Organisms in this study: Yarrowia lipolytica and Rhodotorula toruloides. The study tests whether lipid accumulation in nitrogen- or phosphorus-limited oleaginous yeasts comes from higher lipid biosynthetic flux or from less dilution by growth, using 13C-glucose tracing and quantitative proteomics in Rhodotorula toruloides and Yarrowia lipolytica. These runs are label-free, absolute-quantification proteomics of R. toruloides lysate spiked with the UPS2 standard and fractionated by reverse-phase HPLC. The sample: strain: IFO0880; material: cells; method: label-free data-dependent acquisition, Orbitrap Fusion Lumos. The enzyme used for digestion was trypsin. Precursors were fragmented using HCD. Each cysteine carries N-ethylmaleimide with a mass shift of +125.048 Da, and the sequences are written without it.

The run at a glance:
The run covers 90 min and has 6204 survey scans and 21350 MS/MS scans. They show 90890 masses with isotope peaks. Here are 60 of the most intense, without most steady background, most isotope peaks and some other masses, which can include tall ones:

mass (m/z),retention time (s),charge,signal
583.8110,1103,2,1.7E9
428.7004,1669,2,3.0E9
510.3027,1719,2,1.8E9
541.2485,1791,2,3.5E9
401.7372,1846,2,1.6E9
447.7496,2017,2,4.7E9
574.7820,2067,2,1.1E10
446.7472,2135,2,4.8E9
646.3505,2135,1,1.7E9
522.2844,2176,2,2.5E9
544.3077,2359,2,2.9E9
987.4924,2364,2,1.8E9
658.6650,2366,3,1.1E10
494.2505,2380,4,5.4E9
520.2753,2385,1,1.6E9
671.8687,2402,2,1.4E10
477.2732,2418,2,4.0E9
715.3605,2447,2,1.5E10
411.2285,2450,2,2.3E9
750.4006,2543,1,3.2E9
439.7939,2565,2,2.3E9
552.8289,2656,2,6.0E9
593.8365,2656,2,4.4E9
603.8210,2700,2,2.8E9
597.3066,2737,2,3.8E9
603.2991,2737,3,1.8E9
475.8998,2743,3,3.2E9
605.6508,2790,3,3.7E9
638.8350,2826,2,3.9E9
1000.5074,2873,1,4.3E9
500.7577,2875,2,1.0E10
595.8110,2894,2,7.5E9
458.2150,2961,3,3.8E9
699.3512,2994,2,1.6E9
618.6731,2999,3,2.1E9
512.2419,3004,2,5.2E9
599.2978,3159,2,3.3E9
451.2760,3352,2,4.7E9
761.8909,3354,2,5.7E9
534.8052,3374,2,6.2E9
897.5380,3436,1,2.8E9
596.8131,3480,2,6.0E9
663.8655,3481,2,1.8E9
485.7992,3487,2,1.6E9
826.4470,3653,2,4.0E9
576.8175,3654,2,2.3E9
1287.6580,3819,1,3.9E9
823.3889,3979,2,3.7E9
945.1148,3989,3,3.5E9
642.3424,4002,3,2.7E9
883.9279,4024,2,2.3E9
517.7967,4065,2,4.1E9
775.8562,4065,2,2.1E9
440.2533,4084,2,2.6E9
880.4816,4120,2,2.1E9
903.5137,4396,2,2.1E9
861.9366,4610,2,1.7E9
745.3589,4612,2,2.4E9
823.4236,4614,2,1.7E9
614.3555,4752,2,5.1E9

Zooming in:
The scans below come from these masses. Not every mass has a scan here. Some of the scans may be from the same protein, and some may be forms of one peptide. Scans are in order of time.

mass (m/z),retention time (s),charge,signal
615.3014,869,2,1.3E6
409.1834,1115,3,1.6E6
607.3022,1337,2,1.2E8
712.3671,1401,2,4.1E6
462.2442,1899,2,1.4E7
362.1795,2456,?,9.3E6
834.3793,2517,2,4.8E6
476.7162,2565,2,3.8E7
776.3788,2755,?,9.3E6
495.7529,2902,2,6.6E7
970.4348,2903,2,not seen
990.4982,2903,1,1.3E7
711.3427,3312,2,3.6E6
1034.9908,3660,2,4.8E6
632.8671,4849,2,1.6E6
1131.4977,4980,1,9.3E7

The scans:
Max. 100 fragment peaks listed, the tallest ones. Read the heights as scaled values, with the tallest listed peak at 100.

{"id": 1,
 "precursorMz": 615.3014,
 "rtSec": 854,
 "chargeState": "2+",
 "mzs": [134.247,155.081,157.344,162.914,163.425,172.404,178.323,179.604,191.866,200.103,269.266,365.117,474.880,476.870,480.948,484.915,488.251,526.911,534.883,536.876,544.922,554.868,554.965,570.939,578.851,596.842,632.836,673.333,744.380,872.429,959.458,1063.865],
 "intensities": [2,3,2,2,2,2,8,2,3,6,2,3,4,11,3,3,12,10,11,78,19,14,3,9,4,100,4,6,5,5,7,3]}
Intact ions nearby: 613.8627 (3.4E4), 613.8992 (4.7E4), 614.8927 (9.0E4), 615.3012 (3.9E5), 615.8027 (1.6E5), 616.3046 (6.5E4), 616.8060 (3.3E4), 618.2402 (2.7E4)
Fragment matches: 488.251 y4, 673.333 y7 +GGA, 744.380 y8 +A, 872.429 y10 +GA, 959.458 y11 +S, 200.103 b3 +AGA
Proposed sequence: AGAASGAAGGAPPM[Oxidation]K (prob. 90%)

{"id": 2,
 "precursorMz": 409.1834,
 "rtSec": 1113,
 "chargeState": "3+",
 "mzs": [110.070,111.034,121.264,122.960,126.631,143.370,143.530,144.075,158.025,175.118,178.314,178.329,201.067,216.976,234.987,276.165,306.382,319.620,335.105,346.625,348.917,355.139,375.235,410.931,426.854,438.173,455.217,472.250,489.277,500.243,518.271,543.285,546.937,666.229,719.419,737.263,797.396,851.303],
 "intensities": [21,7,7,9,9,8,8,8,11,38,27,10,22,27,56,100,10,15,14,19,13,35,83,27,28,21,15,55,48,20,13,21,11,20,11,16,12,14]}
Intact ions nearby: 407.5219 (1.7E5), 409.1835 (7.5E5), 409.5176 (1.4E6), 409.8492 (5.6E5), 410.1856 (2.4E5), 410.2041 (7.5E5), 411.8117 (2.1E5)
Fragment matches: 175.118 y1 +R, 276.165 y2 +T, 375.235 y3 +V, 489.277 y4 +N, 438.173 b4, 666.229 b5 +C, 737.263 b6 +A, 851.303 b7 +N, 472.250 y4-NH3, 543.285 y5-NH3, 144.075 a2, 110.070 Imm-H
Proposed sequence: GNHECANVTR (prob. 95%)

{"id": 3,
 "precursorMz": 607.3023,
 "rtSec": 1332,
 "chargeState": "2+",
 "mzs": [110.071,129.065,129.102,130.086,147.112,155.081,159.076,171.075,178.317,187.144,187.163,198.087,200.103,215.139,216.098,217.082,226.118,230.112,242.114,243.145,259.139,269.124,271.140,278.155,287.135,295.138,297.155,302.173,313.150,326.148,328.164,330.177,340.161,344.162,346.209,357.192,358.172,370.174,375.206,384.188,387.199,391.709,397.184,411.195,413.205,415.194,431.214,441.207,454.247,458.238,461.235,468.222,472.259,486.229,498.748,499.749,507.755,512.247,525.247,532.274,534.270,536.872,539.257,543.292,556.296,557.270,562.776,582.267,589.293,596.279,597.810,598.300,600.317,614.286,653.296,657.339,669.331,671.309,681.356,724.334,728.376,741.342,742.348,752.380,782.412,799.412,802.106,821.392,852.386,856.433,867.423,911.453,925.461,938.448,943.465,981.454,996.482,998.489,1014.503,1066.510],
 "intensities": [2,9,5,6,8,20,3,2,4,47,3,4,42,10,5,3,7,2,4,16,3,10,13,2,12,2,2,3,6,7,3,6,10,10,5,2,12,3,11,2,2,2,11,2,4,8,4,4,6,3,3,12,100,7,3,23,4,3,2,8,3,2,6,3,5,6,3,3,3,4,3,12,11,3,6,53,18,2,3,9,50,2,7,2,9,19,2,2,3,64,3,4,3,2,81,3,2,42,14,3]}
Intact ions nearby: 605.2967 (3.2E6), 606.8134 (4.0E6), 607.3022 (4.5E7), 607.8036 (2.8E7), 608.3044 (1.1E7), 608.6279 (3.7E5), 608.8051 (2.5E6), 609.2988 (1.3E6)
Against scan 1, this peptide measures about 16.00 Da lighter. The peaks in common include that scan's b3. Shifted by that mass: scan 1's y4 to 472.259, y7 to 657.339, y8 to 728.376, y10 to 856.433, y11 to 943.465.
Fragment matches: 147.112 y1 +K, 278.155 y2 +M, 375.206 y3 +P, 472.259 y4 +P, 543.292 y5 +A, 600.317 y6 +G, 657.339 y7 +G, 728.376 y8 +A, 799.412 y9 +A, 856.433 y10 +G, 943.465 y11 +S, 1014.503 y12 +A, 507.755 y12++, 129.065 b2 +AG, 200.103 b3 +A, 271.140 b4 +A, 358.172 b5 +S, 415.194 b6 +G, 486.229 b7 +A, 557.270 b8 +A, 614.286 b9 +G, 671.309 b10 +G, 742.348 b11 +A, 129.102 y1-H2O, 130.086 y1-NH3, 357.192 y3-H2O, 454.247 y4-H2O, 925.461 y11-H2O, 498.748 y12-H2O++, 534.270 y13-H2O++, 562.776 y14-H2O++, 340.161 b5-H2O, 397.184 b6-H2O, 468.222 b7-H2O, 539.257 b8-H2O, 596.279 b9-H2O, 653.296 b10-H2O, 724.334 b11-H2O, 821.392 b12-H2O, 243.145 a4, 330.177 a5, 387.199 a6, 458.238 a7, 598.300 precursor-H2O++, 159.076 int. AS, 198.087 int. ASG-H2O, 216.098 int. ASG, 226.118 int. GAP, 230.112 int. AAS, 287.135 int. GAAS
Proposed sequence: AGAASGAAGGAPPMK (prob. 99%)
Likely co-fragmented peptide: TISEIHADAQK, charge 2, m/z 606.81; its peaks: 215.139 b2, 302.173 b3, 346.209 y3, 431.214 b4, 461.235 y4, 532.274 y5, 669.331 y6, 681.356 b6, 782.412 y7, 867.423 b8, 911.453 y8, 998.489 y9, 1066.510 b10

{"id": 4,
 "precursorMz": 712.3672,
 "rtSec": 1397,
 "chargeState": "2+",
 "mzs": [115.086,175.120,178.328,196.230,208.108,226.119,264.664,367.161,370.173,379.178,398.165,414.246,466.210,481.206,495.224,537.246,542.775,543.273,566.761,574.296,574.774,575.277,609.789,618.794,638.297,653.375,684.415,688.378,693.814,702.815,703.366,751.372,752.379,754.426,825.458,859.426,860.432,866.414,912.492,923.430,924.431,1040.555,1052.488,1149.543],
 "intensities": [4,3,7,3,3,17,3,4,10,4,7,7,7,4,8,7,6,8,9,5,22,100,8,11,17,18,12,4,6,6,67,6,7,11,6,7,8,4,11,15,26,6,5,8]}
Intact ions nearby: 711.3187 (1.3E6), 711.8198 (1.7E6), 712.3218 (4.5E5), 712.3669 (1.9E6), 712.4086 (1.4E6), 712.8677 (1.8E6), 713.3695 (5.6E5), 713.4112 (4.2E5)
Fragment matches: 175.120 y1 +R, 414.246 y4 +PAA, 653.375 y7 +PAA, 754.426 y8 +T, 825.458 y9 +A, 912.492 y10 +S, 1040.555 y11 +Q, 226.119 b2 +QP, 208.108 b2-H2O, 367.161 b4-NH3, 495.224 b5-NH3, 703.366 precursor-H2O++
Proposed sequence: QPSAQSATPAAPAAR (prob. 99%)

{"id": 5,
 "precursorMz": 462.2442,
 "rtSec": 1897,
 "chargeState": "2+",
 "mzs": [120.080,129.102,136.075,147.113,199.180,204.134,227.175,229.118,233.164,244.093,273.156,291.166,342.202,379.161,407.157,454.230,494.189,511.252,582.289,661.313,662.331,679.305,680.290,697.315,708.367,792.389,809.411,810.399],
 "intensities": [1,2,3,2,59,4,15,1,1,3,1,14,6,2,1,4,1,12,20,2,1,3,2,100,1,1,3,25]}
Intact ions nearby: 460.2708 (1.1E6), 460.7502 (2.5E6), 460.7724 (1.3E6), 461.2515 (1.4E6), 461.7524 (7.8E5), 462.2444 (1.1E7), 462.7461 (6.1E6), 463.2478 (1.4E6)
Fragment matches: 147.113 y1 +K, 204.134 y2 +G, 291.166 y3 +S, 454.230 y4 +Y, 511.252 y5 +G, 582.289 y6 +A, 697.315 y7 +D, 810.399 y8 +L, 227.175 b2 +LL, 342.202 b3 +D, 129.102 y1-H2O, 273.156 y3-H2O, 679.305 y7-H2O, 680.290 y7-NH3, 792.389 y8-H2O, 199.180 a2, 229.118 int. LD, 244.093 int. DAG, 379.161 int. AGYS, 407.157 int. DAGY, 136.075 Imm-Y
Proposed sequence: LLDAGYSGK (prob. 99%)

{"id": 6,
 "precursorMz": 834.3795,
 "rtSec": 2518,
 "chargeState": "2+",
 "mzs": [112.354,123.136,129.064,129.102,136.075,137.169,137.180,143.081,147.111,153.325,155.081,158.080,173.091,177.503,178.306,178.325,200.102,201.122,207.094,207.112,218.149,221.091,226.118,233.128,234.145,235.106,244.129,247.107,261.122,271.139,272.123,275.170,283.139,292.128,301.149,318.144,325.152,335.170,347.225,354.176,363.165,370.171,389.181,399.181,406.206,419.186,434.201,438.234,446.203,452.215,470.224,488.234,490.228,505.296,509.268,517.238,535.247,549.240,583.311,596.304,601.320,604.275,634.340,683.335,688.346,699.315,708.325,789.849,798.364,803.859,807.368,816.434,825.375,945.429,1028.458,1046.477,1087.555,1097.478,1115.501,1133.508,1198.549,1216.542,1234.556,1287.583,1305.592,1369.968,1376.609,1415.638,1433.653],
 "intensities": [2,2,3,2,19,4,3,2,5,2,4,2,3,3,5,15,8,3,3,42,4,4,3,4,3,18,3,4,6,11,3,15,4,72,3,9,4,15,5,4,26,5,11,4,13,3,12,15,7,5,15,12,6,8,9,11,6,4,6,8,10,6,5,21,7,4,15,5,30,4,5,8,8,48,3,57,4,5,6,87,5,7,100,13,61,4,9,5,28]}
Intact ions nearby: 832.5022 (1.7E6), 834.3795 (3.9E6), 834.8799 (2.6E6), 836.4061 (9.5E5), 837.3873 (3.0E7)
Fragment matches: 147.111 y1 +K, 218.149 y2 +A, 275.170 y3 +G, 438.234 y4 +Y, 509.268 y5 +A, 596.304 y6 +S, 683.335 y7 +S, 798.364 y8 +D, 945.429 y9 +F, 1046.477 y10 +T, 1133.508 y11 +S, 1234.556 y12 +T, 1305.592 y13 +A, 1433.653 y15 +GA, 235.106 b2 +AY, 292.128 b3 +G, 363.165 b4 +A, 434.201 b5 +A, 535.247 b6 +T, 129.102 y1-H2O, 201.122 y2-NH3, 1028.458 y10-H2O, 1115.501 y11-H2O, 1216.542 y12-H2O, 1287.583 y13-H2O, 1415.638 y15-H2O, 708.325 y15-H2O++, 789.849 y16-H2O++, 517.238 b6-H2O, 604.275 b7-H2O, 207.112 a2, 335.170 a4, 406.206 a5, 825.375 precursor-H2O++, 129.064 int. GA, 143.081 int. AA, 155.081 int. AT-H2O, 173.091 int. AT, 200.102 int. GAA, 221.091 int. YG, 226.118 int. AAT-H2O, 244.129 int. AAT, 301.149 int. GAAT, 136.075 Imm-Y
Proposed sequence: AYGAATSTFDSSAYGAK (prob. 99%)

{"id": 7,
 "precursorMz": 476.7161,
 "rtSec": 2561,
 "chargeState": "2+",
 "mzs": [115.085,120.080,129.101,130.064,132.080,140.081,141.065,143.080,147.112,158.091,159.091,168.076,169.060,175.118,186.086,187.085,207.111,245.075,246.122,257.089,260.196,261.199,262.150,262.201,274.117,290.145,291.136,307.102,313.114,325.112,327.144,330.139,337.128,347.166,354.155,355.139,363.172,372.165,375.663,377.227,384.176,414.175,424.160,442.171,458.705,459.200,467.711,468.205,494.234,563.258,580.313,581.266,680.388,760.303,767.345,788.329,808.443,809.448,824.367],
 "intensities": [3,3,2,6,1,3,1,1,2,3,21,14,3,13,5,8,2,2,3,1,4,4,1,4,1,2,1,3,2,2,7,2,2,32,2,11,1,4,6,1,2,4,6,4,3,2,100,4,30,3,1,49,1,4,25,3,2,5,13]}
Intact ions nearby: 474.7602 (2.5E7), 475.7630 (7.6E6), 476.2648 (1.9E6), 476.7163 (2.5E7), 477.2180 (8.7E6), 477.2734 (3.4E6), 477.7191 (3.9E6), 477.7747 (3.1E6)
Fragment matches: 175.118 y1 +R, 290.145 y2 +D, 347.166 y3 +G, 494.234 y4 +F, 581.266 y5 +S, 291.136 y5++, 767.345 y6 +W, 384.176 y6++, 824.367 y7 +G, 186.086 b2 +QG, 372.165 b3 +W, 459.200 b4 +S, 330.139 y3-NH3, 563.258 y5-H2O, 375.663 y6-NH3++, 168.076 b2-H2O, 169.060 b2-NH3, 354.155 b3-H2O, 355.139 b3-NH3, 442.171 b4-NH3, 760.303 b7-H2O, 158.091 a2, 467.711 precursor-H2O++, 468.205 precursor-NH3++, 246.122 int. WS-CO, 274.117 int. WS, 120.080 Imm-F, 159.091 Imm-W
Proposed sequence: QGWSFGDR (prob. 99%)

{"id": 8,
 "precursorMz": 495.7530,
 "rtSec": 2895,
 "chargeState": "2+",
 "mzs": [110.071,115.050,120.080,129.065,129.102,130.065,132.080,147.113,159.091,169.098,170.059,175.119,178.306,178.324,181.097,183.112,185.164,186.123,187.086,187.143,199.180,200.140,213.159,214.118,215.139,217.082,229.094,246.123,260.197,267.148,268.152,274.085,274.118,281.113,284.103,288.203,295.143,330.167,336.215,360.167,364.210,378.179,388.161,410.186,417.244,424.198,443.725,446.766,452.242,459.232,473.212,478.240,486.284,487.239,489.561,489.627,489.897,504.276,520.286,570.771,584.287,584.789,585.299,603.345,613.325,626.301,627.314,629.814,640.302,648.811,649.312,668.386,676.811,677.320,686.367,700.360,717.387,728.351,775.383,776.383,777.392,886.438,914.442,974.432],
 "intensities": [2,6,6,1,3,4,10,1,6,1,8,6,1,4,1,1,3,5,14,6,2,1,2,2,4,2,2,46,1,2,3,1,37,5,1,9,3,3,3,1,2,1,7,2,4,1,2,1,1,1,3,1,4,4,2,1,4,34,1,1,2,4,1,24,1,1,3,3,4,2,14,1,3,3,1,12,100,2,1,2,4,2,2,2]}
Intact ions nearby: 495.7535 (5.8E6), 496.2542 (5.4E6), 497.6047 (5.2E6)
Fragment matches: 175.119 y1 +R, 288.203 y2 +L, 417.244 y3 +E, 504.276 y4 +S, 603.345 y5 +V, 717.387 y6 +N, 274.118 b2 +SW, 388.161 b3 +N, 700.360 y6-NH3, 886.438 y7-NH3, 443.725 y7-NH3++, 246.123 a2, 360.167 a3, 186.123 int. NV-CO, 214.118 int. NV, 217.082 int. SE, 330.167 int. SEL, 159.091 Imm-W
Proposed sequence: SWNVSELR (prob. 98%)

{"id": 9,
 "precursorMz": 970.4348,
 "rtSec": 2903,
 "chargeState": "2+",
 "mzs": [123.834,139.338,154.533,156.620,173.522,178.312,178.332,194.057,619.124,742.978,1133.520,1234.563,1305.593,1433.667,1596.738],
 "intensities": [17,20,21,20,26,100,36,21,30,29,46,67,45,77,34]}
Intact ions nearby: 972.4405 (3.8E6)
Against scan 6, this peptide measures about 272.11 Da heavier. Recurring here: that scan's y11, y12, y13 and y15.
Fragment matches: 1133.520 y11, 1234.563 y12 +T, 1305.593 y13 +A, 1433.667 y15 +GA, 1596.738 y16 +Y
Proposed sequence: GGASAYGAATSTFDSSAYGAK (prob. 90%)

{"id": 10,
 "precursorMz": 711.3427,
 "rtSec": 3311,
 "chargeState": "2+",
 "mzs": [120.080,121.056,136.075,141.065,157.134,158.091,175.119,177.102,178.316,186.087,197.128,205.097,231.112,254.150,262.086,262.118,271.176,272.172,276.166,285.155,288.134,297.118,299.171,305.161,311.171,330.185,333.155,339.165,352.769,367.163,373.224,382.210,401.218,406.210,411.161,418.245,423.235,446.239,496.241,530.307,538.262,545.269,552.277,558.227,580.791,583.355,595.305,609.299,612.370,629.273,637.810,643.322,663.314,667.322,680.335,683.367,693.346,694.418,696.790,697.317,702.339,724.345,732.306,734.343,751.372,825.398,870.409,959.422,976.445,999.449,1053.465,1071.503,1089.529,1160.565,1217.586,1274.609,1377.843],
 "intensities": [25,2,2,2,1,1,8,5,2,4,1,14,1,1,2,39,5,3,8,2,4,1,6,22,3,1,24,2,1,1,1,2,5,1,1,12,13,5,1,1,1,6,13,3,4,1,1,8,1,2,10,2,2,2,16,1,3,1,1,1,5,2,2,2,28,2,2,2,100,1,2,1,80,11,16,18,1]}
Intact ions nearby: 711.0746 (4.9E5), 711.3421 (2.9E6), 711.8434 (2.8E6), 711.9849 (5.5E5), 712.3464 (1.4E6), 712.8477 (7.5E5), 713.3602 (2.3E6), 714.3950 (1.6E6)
Fragment matches: 175.119 y1 +R, 1089.529 y9, 545.269 y9++, 1160.565 y10 +A, 580.791 y10++, 1217.586 y11 +G, 609.299 y11++, 1274.609 y12 +G, 637.810 y12++, 205.097 b2 +FG, 262.118 b3 +G, 333.155 b4 +A, 158.091 y1-NH3, 177.102 a2, 305.161 a4, 702.339 precursor-H2O++, 186.087 int. GGA, 120.080 Imm-F
Proposed sequence: FGGAGKLDEAWDR (prob. 80%)

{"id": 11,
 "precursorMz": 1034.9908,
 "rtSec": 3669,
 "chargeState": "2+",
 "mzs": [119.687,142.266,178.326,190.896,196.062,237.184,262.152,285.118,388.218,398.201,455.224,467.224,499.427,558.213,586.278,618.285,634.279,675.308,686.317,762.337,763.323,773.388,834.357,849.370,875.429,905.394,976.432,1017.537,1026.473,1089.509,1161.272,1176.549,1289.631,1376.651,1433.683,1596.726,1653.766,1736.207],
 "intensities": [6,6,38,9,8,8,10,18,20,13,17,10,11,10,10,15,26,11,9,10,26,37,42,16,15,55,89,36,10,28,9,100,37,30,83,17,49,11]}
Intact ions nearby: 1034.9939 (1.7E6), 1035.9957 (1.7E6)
Fragment matches: 262.152 y2 +SR, 634.279 y6, 763.323 y7 +E, 834.357 y8 +A, 905.394 y9 +A, 976.432 y10 +A, 1089.509 y11 +I, 1176.549 y12 +S, 1289.631 y13 +I, 1376.651 y14 +S, 1433.683 y15 +G, 1653.766 y17 +GY, 285.118 b4-H2O, 398.201 b5-H2O, 455.224 b6-H2O, 618.285 b7-H2O, 675.308 b8-H2O, 762.337 b9-H2O, 875.429 b10-H2O, 1026.473 precursor-NH3++
Proposed sequence: SASGLGYGSISIAAAEGGEESR (prob. 99%)

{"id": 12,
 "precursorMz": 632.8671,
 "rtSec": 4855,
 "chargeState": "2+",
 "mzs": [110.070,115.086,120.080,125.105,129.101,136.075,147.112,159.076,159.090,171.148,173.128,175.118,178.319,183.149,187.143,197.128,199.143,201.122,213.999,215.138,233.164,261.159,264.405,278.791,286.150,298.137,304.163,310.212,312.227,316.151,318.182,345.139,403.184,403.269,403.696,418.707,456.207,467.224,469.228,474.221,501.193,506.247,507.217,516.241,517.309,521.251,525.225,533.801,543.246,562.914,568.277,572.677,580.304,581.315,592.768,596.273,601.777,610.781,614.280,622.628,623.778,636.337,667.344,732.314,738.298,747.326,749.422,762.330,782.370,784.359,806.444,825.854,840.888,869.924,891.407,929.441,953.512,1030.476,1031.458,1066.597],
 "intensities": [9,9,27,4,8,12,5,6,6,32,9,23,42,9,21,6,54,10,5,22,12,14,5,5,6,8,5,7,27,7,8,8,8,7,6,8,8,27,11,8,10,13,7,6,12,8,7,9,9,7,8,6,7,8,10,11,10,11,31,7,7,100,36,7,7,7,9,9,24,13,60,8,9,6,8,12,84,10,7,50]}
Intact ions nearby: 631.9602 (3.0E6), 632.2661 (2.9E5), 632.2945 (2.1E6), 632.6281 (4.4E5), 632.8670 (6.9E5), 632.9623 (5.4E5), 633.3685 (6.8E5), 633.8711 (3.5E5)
Fragment matches: 147.112 y1 +K, 636.337 y6, 749.422 y7 +I, 806.444 y8 +G, 953.512 y9 +F, 1066.597 y10 +I, 533.801 y10++, 199.143 b2 +VV, 312.227 b3 +I, 129.101 y1-H2O, 171.148 a2, 318.182 int. IFG, 120.080 Imm-F
Proposed sequence: VVIFGIPGSFTK (prob. 99%)

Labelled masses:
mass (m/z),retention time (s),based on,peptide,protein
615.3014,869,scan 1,AGAASGAAGGAPPM[Oxidation]K,"RNA pol II accessory factor, Cdc73 family-domain containing protein (A0A0K3CRG5)"
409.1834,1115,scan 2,GNHECANVTR,Serine/threonine-protein phosphatase (A0A511KS71)
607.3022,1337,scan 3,AGAASGAAGGAPPMK,"RNA pol II accessory factor, Cdc73 family-domain containing protein (A0A0K3CRG5)"
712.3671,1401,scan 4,QPSAQSATPAAPAAR,"RNA pol II accessory factor, Cdc73 family-domain containing protein (A0A0K3CRG5)"
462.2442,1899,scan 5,LLDAGYSGK,Serine/threonine-protein phosphatase (A0A511KS71)
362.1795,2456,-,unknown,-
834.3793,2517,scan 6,AYGAATSTFDSSAYGAK,Etoposide-induced protein 2.4 (EI24)-domain containing protein (A0A0K3CHN2)
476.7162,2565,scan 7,QGWSFGDR,Etoposide-induced protein 2.4 (EI24)-domain containing protein (A0A0K3CHN2)
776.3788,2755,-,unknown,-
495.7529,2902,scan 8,SWNVSELR,"RNA pol II accessory factor, Cdc73 family-domain containing protein (A0A0K3CRG5)"
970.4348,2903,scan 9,GGASAYGAATSTFDSSAYGAK,Etoposide-induced protein 2.4 (EI24)-domain containing protein (A0A0K3CHN2)
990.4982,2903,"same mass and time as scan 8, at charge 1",SWNVSELR,"RNA pol II accessory factor, Cdc73 family-domain containing protein (A0A0K3CRG5)"
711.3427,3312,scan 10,FGGAGKLDEAWDR (uncertain),"RNA pol II accessory factor, Cdc73 family-domain containing protein (A0A0K3CRG5), if the peptide is right"
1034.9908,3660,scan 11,SASGLGYGSISIAAAEGGEESR,Etoposide-induced protein 2.4 (EI24)-domain containing protein (A0A0K3CHN2)
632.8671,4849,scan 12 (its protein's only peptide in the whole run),VVIFGIPGSFTK,Putative peroxiredoxin (A0A2T0AE18) (rests on one peptide)
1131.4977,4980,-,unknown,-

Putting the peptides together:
- Scans 1, 3, 4 and 8: 3 peptides of RNA pol II accessory factor, Cdc73 family-domain containing protein (FGENESH: predicted gene_15.227, A0A0K3CRG5). These scans cover residues 146-160, 241-255 and 412-419 of its 452 residues. Scan 10 may belong here too.
- Scans 2 and 5: 2 peptides of Serine/threonine-protein phosphatase (Rt10032_c25g6763, A0A511KS71). These scans cover residues 166-174 and 274-283 of its 493 residues.
- Scans 6, 7, 9 and 11: 4 peptides of Etoposide-induced protein 2.4 (EI24)-domain containing protein (FGENESH: predicted gene_7.241, A0A0K3CHN2). These scans cover residues 199-206, 278-299 and 356-376 of its 497 residues.